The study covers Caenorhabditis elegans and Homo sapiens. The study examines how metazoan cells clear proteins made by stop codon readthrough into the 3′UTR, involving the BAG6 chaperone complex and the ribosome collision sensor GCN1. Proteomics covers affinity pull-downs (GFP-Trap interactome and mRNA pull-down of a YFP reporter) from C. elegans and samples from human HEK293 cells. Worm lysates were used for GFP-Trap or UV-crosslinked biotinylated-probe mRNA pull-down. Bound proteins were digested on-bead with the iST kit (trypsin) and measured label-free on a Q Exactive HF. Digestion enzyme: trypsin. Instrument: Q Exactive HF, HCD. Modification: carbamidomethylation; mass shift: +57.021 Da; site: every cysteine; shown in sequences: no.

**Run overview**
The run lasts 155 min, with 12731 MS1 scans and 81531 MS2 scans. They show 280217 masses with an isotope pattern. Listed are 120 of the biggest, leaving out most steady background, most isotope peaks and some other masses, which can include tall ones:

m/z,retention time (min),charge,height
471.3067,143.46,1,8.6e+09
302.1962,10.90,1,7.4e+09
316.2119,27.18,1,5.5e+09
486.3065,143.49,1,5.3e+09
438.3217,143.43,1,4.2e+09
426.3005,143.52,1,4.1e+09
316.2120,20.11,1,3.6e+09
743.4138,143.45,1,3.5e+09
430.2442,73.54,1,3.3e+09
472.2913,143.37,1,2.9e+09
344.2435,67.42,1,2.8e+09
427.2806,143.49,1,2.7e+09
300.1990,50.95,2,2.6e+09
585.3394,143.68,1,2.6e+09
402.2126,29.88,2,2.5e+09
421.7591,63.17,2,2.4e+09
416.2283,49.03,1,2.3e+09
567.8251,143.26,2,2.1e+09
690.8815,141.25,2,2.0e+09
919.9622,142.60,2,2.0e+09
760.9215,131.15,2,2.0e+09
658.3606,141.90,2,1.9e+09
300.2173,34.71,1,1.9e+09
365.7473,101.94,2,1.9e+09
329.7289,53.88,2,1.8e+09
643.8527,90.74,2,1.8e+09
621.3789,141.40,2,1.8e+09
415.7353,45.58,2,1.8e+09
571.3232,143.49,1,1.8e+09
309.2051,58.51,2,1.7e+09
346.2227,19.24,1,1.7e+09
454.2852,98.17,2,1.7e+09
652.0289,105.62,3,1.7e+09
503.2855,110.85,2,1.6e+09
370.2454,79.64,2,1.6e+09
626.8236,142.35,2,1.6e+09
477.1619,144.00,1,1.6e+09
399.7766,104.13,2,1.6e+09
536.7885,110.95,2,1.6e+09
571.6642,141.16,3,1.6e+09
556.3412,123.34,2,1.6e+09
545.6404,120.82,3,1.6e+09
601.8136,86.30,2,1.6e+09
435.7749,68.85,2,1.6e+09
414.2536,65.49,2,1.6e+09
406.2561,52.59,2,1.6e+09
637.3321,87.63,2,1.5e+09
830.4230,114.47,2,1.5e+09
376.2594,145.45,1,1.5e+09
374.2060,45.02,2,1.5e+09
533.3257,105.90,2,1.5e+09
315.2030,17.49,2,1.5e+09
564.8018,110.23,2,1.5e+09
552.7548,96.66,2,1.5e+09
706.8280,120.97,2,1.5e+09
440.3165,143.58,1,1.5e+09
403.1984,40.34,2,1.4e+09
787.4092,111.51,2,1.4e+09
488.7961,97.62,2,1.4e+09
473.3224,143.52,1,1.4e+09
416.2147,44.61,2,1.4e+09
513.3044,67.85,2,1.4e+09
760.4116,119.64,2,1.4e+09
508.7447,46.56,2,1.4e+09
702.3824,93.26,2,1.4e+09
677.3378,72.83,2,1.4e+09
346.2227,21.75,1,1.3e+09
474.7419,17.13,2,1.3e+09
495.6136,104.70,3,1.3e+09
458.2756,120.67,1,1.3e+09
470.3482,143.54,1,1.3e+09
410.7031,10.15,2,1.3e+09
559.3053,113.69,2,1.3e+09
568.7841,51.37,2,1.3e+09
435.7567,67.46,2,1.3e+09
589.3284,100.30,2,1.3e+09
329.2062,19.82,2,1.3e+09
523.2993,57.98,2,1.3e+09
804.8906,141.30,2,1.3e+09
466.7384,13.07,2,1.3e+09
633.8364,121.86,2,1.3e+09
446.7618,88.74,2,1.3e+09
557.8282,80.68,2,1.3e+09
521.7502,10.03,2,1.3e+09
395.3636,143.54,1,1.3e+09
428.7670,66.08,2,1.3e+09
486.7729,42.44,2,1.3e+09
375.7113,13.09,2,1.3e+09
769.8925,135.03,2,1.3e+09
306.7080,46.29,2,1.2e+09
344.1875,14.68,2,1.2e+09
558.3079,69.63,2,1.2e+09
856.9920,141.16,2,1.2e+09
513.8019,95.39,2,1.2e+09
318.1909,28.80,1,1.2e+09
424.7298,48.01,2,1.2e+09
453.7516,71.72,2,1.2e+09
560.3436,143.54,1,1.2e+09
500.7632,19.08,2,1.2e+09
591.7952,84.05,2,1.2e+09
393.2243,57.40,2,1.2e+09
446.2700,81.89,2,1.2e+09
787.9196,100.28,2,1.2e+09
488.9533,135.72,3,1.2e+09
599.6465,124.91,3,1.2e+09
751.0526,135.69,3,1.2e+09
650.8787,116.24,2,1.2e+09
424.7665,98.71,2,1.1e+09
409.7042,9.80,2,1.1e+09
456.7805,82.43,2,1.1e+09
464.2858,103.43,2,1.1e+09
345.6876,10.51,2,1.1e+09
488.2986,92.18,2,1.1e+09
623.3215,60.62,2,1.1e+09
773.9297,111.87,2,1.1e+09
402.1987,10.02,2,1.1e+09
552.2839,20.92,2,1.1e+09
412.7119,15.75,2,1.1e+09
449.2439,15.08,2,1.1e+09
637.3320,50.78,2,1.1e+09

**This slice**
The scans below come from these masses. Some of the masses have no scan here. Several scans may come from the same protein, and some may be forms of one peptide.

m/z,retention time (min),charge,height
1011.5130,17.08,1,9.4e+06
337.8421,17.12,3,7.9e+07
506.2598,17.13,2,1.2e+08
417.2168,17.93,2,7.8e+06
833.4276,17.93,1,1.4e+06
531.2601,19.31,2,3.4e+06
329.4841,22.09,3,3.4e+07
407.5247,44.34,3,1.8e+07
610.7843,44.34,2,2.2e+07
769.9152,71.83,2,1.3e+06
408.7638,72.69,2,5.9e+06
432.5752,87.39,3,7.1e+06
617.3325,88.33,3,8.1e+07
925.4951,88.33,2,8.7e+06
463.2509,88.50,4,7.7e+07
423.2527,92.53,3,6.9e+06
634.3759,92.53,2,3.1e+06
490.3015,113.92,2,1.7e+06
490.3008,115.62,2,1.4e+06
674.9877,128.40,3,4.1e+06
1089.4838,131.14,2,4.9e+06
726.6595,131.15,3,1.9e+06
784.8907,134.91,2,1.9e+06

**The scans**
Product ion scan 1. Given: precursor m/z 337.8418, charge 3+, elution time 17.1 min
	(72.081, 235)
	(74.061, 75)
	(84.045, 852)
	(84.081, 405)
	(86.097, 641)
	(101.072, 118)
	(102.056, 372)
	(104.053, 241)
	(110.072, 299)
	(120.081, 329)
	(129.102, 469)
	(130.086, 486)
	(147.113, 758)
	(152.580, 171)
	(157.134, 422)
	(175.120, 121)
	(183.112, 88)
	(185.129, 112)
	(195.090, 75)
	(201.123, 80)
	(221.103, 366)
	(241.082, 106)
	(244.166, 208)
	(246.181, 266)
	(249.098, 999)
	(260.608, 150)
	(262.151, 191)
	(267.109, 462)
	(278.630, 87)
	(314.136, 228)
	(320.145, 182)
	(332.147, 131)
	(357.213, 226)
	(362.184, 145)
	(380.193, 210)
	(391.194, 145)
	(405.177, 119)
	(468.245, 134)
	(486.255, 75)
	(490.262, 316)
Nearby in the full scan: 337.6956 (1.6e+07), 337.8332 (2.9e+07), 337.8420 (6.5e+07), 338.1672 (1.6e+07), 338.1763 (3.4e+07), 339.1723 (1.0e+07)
Annotation:
| m/z | ion |
|---|---|
| 249.098 | b2-H2O |
| 84.045 | immonium E-H2O |
| 147.113 | y1 |
| 86.097 | immonium L/I |
| 130.086 | y1-NH3 |
| 129.102 | y1-H2O |
| 267.109 | b2 |
| 84.081 | immonium K-NH3 |
| 102.056 | a1 |
| 110.072 | immonium H |
| 246.181 | y2 |
| 72.081 | immonium V |
| 357.213 | y3-H2O |
| 380.193 | b3 |
| 362.184 | b3-H2O |
| 101.072 | immonium Q |
| 486.255 | y4-H2O |
| 74.061 | y1²⁺ |
Putative peptide: EHIQEEVK
Assignment confidence: 0.98
Runners-up: none close

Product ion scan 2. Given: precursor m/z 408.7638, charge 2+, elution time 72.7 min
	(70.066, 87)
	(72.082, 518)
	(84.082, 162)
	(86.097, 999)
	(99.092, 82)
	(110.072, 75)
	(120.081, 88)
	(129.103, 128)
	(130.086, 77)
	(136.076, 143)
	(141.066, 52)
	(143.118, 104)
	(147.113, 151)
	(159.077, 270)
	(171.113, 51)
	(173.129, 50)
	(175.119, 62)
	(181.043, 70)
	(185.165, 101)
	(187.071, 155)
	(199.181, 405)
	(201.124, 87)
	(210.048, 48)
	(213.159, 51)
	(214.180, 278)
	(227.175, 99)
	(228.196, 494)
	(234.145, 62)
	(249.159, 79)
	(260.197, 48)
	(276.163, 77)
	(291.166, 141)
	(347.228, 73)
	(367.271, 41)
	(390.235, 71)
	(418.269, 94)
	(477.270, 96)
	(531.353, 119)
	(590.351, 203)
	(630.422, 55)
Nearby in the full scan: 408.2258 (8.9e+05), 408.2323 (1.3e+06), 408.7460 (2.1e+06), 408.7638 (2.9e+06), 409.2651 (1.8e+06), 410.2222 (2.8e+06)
Annotation:
| m/z | ion |
|---|---|
| 86.097 | immonium L/I |
| 72.082 | immonium V |
| 199.181 | a2 |
| 590.351 | y6 |
| 84.082 | immonium K-NH3 |
| 147.113 | y1 |
| 291.166 | y3 |
| 129.103 | y1-H2O |
| 227.175 | b2 |
| 477.270 | y5 |
| 201.124 | internal-LS |
| 130.086 | y1-NH3 |
| 390.235 | y4 |
| 234.145 | y2 |
| 173.129 | internal-LS-CO |
Putative peptide: LILSVGSK
Assignment confidence: 0.99
Runners-up: none close

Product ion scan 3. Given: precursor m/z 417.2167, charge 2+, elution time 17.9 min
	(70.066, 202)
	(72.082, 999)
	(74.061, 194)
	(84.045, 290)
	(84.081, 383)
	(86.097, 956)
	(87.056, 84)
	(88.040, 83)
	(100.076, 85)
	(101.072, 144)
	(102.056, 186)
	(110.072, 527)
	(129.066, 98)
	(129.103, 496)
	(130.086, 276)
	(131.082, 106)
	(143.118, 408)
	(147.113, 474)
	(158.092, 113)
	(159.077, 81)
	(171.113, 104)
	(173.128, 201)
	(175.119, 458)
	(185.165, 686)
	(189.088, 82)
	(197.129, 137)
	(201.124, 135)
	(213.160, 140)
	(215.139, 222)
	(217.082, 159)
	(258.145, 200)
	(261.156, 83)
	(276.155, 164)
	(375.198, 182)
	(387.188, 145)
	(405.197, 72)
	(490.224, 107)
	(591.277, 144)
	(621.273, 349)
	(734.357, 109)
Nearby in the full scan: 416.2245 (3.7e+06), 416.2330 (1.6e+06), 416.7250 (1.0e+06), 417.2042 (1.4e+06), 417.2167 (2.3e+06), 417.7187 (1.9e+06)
Annotation:
| m/z | ion |
|---|---|
| 72.082 | immonium V |
| 86.097 | immonium L/I |
| 185.165 | a2 |
| 129.103 | y1-H2O |
| 147.113 | y1 |
| 84.081 | immonium K-NH3 |
| 621.273 | y5 |
| 84.045 | immonium E-H2O |
| 130.086 | y1-NH3 |
| 215.139 | internal-LT |
| 258.145 | y2-H2O |
| 74.061 | immonium T |
| 102.056 | immonium E |
| 276.155 | y2 |
| 217.082 | internal-TD |
| 387.188 | y3-H2O |
| 213.160 | b2 |
| 197.129 | internal-LT-H2O |
| 734.357 | y6 |
| 88.040 | immonium D |
| 189.088 | internal-TD-CO |
| 405.197 | y3 |
Putative peptide: VLTDEEK
Assignment confidence: 0.98
Runners-up: none close

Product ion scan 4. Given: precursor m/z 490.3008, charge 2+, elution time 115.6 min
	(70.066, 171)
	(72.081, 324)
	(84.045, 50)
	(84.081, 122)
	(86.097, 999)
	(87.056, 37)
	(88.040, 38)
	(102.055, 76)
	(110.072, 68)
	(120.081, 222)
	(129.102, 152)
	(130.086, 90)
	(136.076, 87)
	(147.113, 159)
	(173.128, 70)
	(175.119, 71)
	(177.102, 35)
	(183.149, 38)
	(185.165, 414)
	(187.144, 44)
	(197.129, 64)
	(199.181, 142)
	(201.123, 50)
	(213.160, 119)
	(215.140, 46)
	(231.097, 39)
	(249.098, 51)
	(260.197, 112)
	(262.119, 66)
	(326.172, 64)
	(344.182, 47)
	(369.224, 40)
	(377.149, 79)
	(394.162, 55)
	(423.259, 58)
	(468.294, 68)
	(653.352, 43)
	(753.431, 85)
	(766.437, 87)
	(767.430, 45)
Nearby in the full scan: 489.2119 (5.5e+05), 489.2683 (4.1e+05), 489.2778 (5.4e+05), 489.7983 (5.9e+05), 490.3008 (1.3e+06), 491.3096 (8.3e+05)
Annotation:
| m/z | ion |
|---|---|
| 86.097 | immonium L/I |
| 185.165 | a2 |
| 72.081 | immonium V |
| 147.113 | y1 |
| 129.102 | y1-H2O |
| 84.081 | immonium K-NH3 |
| 213.160 | b2 |
| 260.197 | y2 |
| 130.086 | y1-NH3 |
| 136.076 | immonium Y |
| 766.437 | y6 |
| 102.055 | immonium E |
| 197.129 | internal-LT-H2O |
| 326.172 | internal-LTE-H2O |
| 423.259 | y3 |
| 394.162 | internal-TEY |
| 84.045 | immonium E-H2O |
| 344.182 | internal-LTE |
| 215.140 | internal-LT |
| 187.144 | internal-LT-CO |
| 653.352 | y5 |
| 231.097 | internal-TE |
Putative peptide: LVLTEYLK with an M+1 precursor
Assignment confidence: 0.85
Runners-up: none close

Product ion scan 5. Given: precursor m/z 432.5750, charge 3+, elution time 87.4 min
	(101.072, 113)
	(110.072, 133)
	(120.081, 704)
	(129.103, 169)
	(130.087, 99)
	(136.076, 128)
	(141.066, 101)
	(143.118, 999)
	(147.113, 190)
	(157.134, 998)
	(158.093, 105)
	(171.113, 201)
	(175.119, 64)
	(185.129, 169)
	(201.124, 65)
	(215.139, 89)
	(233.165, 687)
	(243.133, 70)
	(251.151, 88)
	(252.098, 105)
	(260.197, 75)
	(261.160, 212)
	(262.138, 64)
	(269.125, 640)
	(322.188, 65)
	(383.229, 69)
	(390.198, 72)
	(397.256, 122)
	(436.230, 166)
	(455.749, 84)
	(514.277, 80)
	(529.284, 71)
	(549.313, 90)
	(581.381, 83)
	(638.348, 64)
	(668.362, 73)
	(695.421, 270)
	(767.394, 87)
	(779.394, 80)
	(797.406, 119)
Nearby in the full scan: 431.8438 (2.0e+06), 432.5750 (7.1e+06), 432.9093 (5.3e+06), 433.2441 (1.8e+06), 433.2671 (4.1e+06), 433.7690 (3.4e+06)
Annotation:
| m/z | ion |
|---|---|
| 147.113 | y1 |
| 129.103 | b2²⁺ |
| 110.072 | immonium H |
| 797.406 | y7 |
| 101.072 | immonium Q |
| 130.087 | y1-NH3 |
| 455.749 | y8²⁺ |
| 779.394 | y7-H2O |
| 390.198 | y7-H2O²⁺ |
| 383.229 | b7-H2O²⁺ |
| 262.138 | y2 |
Putative peptide: KKEIGVQNHDK
Assignment confidence: 0.70
Runners-up: none close

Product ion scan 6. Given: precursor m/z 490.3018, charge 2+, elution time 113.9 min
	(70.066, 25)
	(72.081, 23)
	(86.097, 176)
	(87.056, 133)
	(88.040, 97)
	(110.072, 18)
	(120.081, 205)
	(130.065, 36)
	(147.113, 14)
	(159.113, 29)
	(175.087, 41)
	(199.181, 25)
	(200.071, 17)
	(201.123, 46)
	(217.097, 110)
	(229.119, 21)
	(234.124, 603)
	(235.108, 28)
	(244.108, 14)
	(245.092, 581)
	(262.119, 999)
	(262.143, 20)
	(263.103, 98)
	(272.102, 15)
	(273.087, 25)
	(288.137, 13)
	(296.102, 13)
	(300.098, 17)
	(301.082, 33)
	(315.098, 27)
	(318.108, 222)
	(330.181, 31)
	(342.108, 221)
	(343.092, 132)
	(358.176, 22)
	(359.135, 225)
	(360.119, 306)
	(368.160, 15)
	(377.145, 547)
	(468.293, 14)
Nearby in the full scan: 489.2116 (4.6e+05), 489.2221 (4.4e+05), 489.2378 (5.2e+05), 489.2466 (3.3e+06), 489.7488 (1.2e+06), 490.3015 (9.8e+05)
Annotation:
| m/z | ion |
|---|---|
| 86.097 | immonium L/I |
| 88.040 | immonium D |
| 199.181 | a2 |
| 70.066 | immonium P |
| 72.081 | immonium V |
| 468.293 | y4 |
Putative peptide: LLGIDVPPR
Assignment confidence: 0.40
Runners-up: none close

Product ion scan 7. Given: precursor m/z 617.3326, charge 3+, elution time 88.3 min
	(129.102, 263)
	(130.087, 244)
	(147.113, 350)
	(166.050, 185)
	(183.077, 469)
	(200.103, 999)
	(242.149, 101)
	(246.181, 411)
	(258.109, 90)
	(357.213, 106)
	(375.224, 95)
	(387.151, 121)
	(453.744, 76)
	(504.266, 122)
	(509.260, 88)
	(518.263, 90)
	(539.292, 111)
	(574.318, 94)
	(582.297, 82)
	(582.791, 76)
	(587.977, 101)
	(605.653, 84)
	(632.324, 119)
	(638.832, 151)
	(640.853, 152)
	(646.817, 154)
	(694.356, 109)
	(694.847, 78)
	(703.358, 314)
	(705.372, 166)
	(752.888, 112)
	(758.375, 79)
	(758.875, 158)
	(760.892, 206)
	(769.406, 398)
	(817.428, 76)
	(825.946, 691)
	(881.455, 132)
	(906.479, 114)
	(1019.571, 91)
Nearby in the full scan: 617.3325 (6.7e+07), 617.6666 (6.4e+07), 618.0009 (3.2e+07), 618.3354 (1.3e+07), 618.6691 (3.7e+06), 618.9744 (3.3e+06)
Annotation:
| m/z | ion |
|---|---|
| 200.103 | b2 |
| 825.946 | y13²⁺ |
| 183.077 | b2-NH3 |
| 246.181 | y2 |
| 769.406 | y12²⁺ |
| 147.113 | y1 |
| 129.102 | y1-H2O |
| 130.087 | y1-NH3 |
| 760.892 | y12-NH3²⁺ |
| 705.372 | y11²⁺ |
| 640.853 | y10²⁺ |
| 881.455 | y14-NH3²⁺ |
| 504.266 | y4 |
| 387.151 | internal-QEE |
| 632.324 | y5 |
| 357.213 | y3-H2O |
| 242.149 | internal-QL |
| 375.224 | y3 |
| 258.109 | internal-QE |
| 817.428 | y13-NH3²⁺ |
Putative peptide: AQLQELREHIQEEVK
Assignment confidence: 0.99
Runners-up: none close

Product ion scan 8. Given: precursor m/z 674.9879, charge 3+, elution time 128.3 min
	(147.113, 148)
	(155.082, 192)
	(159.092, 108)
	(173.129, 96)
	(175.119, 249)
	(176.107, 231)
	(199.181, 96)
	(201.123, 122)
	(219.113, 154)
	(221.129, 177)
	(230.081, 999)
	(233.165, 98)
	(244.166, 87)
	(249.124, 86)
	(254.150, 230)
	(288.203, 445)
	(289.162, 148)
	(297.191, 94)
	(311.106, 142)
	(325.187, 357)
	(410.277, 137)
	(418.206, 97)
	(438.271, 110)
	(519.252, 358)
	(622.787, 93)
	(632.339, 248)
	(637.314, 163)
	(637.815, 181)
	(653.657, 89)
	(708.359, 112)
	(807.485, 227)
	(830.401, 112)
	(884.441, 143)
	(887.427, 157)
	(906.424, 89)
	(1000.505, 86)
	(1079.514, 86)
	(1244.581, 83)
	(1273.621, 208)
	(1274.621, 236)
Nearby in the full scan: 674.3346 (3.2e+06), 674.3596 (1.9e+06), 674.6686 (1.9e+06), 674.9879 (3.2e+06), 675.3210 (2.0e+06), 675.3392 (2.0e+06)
Annotation:
| m/z | ion |
|---|---|
| 519.252 | y4 |
| 175.119 | y1 |
| 632.339 | y5 |
| 887.427 | b7 |
| 289.162 | y2 |
| 830.401 | y7-CH4SO |
| 418.206 | y3 |
| 622.787 | b10²⁺ |
| 653.657 | prec-CH4SO³⁺ |
| 1000.505 | b8 |
| 1244.581 | b10 |
Putative peptide: FPERIDELEDM[Oxidation]LTENR
Assignment confidence: 0.99
Runners-up: none close

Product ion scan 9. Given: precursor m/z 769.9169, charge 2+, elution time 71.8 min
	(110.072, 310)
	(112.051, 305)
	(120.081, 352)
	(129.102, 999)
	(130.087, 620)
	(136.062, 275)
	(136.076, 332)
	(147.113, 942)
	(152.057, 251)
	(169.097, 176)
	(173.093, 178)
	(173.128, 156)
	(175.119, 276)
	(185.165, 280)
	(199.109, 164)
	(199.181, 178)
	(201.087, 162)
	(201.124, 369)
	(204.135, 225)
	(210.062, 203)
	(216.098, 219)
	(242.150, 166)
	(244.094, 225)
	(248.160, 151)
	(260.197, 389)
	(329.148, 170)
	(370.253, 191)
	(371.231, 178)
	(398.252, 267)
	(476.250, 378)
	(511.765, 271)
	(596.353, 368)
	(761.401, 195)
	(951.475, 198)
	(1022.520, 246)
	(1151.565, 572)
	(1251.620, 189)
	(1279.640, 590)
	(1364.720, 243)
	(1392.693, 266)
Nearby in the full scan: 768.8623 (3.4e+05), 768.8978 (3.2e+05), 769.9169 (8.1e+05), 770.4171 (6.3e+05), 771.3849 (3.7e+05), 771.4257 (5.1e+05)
Annotation:
| m/z | ion |
|---|---|
| 129.102 | y1-H2O |
| 147.113 | y1 |
| 130.087 | y1-NH3 |
| 1279.640 | b12 |
| 1151.565 | b11 |
| 260.197 | y2 |
| 476.250 | b9²⁺ |
| 596.353 | b6 |
| 511.765 | b10²⁺ |
| 398.252 | b4 |
| 1392.693 | b13 |
| 1022.520 | b10 |
| 1364.720 | y13-H2O |
| 951.475 | b9 |
| 761.401 | prec-NH3²⁺ |
| 371.231 | y3-NH3 |
| 173.093 | internal-EA-CO |
| 329.148 | internal-AEQ |
| 242.150 | internal-QI |
| 199.109 | internal-PT |
| 201.087 | internal-EA |
Putative peptide: RAGLPTPEEAEQIK
Assignment confidence: 0.99
Runners-up: none close

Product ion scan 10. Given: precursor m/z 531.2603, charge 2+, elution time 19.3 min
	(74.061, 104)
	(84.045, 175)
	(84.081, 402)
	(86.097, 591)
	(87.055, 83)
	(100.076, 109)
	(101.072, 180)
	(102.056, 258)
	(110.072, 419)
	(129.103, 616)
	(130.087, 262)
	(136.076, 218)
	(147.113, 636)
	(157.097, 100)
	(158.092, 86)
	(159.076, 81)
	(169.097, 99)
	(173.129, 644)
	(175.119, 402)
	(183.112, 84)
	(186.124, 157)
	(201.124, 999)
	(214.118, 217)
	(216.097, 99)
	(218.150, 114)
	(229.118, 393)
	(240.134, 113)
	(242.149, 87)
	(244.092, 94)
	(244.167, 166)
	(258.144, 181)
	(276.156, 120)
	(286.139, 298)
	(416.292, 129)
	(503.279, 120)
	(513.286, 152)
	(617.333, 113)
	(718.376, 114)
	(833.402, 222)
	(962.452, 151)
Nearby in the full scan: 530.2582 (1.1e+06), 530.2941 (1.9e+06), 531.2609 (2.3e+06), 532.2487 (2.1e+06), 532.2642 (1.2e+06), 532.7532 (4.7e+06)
Annotation:
| m/z | ion |
|---|---|
| 201.124 | a2 |
| 147.113 | y1 |
| 129.103 | y1-H2O |
| 86.097 | immonium L/I |
| 84.081 | immonium K-NH3 |
| 229.118 | b2 |
| 130.087 | y1-NH3 |
| 102.056 | immonium E |
| 833.402 | y8 |
| 258.144 | y2-H2O |
| 84.045 | immonium E-H2O |
| 962.452 | y9 |
| 276.156 | y2 |
| 503.279 | y5 |
| 718.376 | y7 |
| 617.333 | y6 |
| 74.061 | immonium T |
| 216.097 | internal-TN |
| 87.055 | immonium N |
Putative peptide: VEDTNGGIEK
Assignment confidence: 0.99
Runners-up: none close

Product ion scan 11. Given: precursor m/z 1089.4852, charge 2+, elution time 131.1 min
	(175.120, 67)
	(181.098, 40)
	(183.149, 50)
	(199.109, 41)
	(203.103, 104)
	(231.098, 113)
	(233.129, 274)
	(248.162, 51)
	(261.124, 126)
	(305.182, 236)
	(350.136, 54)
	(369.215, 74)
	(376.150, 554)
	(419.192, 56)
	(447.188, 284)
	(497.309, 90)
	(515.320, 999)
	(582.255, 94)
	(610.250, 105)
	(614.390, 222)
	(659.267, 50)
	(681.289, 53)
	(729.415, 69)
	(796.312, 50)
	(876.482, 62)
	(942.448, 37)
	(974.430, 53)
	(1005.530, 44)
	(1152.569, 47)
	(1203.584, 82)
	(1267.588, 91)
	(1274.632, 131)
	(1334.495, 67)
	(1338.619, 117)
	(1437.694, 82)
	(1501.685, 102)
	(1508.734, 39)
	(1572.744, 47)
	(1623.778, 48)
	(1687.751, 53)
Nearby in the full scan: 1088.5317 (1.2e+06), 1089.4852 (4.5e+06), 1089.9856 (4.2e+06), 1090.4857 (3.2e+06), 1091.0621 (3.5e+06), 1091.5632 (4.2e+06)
Annotation:
| m/z | ion |
|---|---|
| 515.320 | y5 |
| 376.150 | internal-PYD |
| 447.188 | internal-PYDA |
| 233.129 | internal-PY-CO |
| 305.182 | y3 |
| 614.390 | y6 |
| 1274.632 | y12-CH4SO |
| 261.124 | internal-PY |
| 1338.619 | y12 |
| 231.098 | b2 |
| 610.250 | internal-PYDAY |
| 203.103 | a2 |
| 1501.685 | y13 |
| 1267.588 | y11 |
| 497.309 | y5-H2O |
| 1437.694 | y13-CH4SO |
| 1203.584 | y11-CH4SO |
| 369.215 | internal-PIGT |
| 729.415 | y7 |
| 876.482 | y8 |
| 350.136 | internal-YDA |
| 1687.751 | y15 |
| 974.430 | y17²⁺ |
| 681.289 | internal-PYDAYA |
| 248.162 | y2 |
| 659.267 | b6-H2O |
| 1152.569 | y10 |
| 1572.744 | y14 |
| 1005.530 | y9 |
| 1508.734 | y14-CH4SO |
Putative peptide: TEPYDAYADM[Oxidation]EFDVPIGTK
Assignment confidence: 0.99
Runners-up: none close

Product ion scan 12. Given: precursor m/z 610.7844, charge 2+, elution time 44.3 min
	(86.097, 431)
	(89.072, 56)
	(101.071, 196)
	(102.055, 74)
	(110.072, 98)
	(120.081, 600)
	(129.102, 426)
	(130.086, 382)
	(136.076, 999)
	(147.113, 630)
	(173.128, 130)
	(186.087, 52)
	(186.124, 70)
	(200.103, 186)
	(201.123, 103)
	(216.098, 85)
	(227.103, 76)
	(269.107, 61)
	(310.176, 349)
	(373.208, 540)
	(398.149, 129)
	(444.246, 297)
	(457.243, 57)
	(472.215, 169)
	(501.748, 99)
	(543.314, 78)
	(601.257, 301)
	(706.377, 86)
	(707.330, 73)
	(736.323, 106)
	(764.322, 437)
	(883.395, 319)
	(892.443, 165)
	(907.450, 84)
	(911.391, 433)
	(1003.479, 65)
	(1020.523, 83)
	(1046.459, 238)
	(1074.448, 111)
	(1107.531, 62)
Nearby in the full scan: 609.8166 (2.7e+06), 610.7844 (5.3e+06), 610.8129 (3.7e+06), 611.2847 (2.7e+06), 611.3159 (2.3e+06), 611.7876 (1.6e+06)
Annotation:
| m/z | ion |
|---|---|
| 136.076 | immonium Y |
| 147.113 | y1 |
| 120.081 | immonium F |
| 764.322 | b6 |
| 911.391 | b7 |
| 129.102 | y1-H2O |
| 130.086 | y1-NH3 |
| 310.176 | y2 |
| 883.395 | a7 |
| 601.257 | b5 |
| 1046.459 | a8 |
| 472.215 | b4 |
| 1074.448 | b8 |
| 736.323 | a6 |
| 102.055 | immonium E |
| 457.243 | y3 |
Putative peptide: AREDEYFYK
Assignment confidence: 0.99
Runners-up: none close

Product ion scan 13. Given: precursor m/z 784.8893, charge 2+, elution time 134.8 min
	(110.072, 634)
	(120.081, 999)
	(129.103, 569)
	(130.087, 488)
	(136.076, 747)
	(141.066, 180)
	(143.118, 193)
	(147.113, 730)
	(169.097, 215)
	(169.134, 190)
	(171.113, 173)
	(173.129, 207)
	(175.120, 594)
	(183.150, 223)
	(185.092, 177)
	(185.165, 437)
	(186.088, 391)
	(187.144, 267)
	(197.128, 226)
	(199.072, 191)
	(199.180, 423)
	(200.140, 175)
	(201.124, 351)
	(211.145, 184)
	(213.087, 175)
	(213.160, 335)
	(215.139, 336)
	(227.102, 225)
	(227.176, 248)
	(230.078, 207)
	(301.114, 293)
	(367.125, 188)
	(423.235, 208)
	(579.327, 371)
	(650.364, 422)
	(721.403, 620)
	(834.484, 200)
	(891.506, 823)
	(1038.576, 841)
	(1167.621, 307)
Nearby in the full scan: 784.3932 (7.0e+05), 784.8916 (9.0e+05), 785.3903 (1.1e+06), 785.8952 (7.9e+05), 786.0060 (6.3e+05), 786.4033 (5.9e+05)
Annotation:
| m/z | ion |
|---|---|
| 120.081 | immonium F |
| 1038.576 | y10 |
| 891.506 | y9 |
| 721.403 | y7 |
| 175.120 | y1 |
| 650.364 | y6 |
| 186.088 | b2 |
| 579.327 | y5 |
| 1167.621 | y11 |
| 301.114 | b3 |
| 423.235 | y3 |
| 230.078 | internal-ND |
| 834.484 | y8 |
| 143.118 | internal-GL-CO |
| 171.113 | internal-GL |
Putative peptide: ANDTEFGLAAGVFTR
Assignment confidence: 0.99
Runners-up: none close

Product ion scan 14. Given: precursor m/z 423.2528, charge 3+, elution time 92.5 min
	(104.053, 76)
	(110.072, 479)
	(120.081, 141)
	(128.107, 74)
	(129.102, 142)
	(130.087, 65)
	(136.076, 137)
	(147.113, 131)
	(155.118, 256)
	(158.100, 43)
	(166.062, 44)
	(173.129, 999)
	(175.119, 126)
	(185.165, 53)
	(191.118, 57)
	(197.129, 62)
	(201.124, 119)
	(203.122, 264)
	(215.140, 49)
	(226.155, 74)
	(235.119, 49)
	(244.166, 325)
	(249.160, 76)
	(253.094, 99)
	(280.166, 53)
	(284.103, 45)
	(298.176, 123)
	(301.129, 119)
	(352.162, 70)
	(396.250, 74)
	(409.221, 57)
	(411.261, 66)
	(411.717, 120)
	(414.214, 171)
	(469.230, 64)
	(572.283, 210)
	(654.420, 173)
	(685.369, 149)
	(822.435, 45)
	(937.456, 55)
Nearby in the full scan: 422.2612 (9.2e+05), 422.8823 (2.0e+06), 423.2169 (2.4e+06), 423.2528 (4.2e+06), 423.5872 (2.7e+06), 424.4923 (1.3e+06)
Annotation:
| m/z | ion |
|---|---|
| 173.129 | a2 |
| 110.072 | immonium H |
| 244.166 | y2 |
| 654.420 | y6 |
| 414.214 | internal-IYH |
| 129.102 | y1-H2O |
| 136.076 | immonium Y |
| 147.113 | y1 |
| 298.176 | internal-PSI |
| 301.129 | internal-YH |
| 201.124 | b2 |
| 226.155 | y2-H2O |
| 411.261 | internal-PSIL |
| 130.087 | y1-NH3 |
| 280.166 | internal-PSI-H2O |
| 235.119 | internal-HP |
Putative peptide: SIIYHPSILPK
Assignment confidence: 0.99
Runners-up: none close
Further peaks fit a co-eluting peptide: VMVDHLYSFR (3+), giving y1 175.119, y3 409.221, y4 572.283, y5 685.369, y7 937.456

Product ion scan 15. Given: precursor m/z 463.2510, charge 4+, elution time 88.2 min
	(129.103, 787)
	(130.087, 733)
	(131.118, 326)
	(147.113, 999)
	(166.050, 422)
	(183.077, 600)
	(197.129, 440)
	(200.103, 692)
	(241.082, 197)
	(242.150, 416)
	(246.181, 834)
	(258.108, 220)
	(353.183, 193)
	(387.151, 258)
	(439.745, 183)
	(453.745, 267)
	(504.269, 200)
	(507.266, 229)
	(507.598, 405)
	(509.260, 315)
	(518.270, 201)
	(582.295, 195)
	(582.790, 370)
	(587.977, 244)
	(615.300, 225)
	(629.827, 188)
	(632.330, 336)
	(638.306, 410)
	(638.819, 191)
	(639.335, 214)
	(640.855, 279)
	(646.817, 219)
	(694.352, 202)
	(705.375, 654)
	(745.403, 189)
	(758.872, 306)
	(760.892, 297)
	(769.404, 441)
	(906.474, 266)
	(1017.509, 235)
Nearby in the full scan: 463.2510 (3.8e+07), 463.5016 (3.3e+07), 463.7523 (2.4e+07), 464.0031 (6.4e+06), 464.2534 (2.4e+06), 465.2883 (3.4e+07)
The same neutral mass as scan 7, at another charge and at about the same time. Shared peaks include that scan's b2, y1, y2, y4, y5, y10²⁺, y11²⁺ and y12²⁺.
Annotation:
| m/z | ion |
|---|---|
| 147.113 | y1 |
| 246.181 | y2 |
| 129.103 | y1-H2O |
| 130.087 | y1-NH3 |
| 200.103 | b2 |
| 705.375 | y11²⁺ |
| 183.077 | b2-NH3 |
| 769.404 | y12²⁺ |
| 242.150 | internal-QL |
| 632.330 | y5 |
| 760.892 | y12-NH3²⁺ |
| 640.855 | y10²⁺ |
| 387.151 | internal-QEE |
| 615.300 | y5-NH3 |
| 258.108 | internal-QE |
| 504.269 | y4 |
| 745.403 | y6 |
Putative peptide: AQLQELREHIQEEVK
Assignment confidence: 0.99
Runners-up: none close

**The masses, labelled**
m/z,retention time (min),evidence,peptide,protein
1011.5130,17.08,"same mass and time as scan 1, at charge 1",EHIQEEVK,mai-2
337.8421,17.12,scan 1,EHIQEEVK,mai-2
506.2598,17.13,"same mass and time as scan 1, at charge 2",EHIQEEVK,mai-2
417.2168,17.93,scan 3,VLTDEEK,alh-3
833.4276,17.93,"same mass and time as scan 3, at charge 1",VLTDEEK,alh-3
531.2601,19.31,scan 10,VEDTNGGIEK,pwp-1
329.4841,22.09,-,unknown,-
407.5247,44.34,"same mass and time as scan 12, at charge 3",AREDEYFYK,mai-2
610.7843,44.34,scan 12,AREDEYFYK,mai-2
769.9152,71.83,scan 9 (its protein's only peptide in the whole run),RAGLPTPEEAEQIK,2O16 (rests on one peptide)
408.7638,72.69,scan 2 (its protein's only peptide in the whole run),LILSVGSK,cht-3 (rests on one peptide)
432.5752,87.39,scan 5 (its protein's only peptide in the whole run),KKEIGVQNHDK (uncertain),"GON4L, if the peptide is right (rests on one peptide)"
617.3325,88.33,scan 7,AQLQELREHIQEEVK,mai-2
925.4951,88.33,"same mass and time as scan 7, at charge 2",AQLQELREHIQEEVK,mai-2
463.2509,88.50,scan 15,AQLQELREHIQEEVK,mai-2
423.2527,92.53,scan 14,SIIYHPSILPK,alh-3
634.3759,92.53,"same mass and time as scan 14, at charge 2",SIIYHPSILPK,alh-3
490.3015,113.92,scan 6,LLGIDVPPR (only a guess),"a variant or close relative of gas-1, if the peptide is right"
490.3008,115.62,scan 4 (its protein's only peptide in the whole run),LVLTEYLK with an M+1 precursor,nrde-3 (rests on one peptide)
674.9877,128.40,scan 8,FPERIDELEDM[Oxidation]LTENR,gas-1
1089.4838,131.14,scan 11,TEPYDAYADM[Oxidation]EFDVPIGTK,gas-1
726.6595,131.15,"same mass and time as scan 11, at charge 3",TEPYDAYADM[Oxidation]EFDVPIGTK,gas-1
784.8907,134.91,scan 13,ANDTEFGLAAGVFTR,alh-3

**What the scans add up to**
- Scans 1, 7, 12 and 15: 3 peptides of ATPase inhibitor mai-2, mitochondrial (mai-2, O44441). These scans cover residues 50-58 and 62-76 of its 109 residues.
- Scans 3, 13 and 14: 3 peptides of 10-formyltetrahydrofolate dehydrogenase (alh-3, G5ECV9). These scans cover residues 108-118, 325-331 and 833-847 of its 908 residues.
- Scans 8 and 11: 2 peptides of Probable NADH dehydrogenase [ubiquinone] iron-sulfur protein 2, mitochondrial (gas-1, Q93873). These scans cover residues 270-285 and 324-342 of its 482 residues. Scan 6 may belong here too.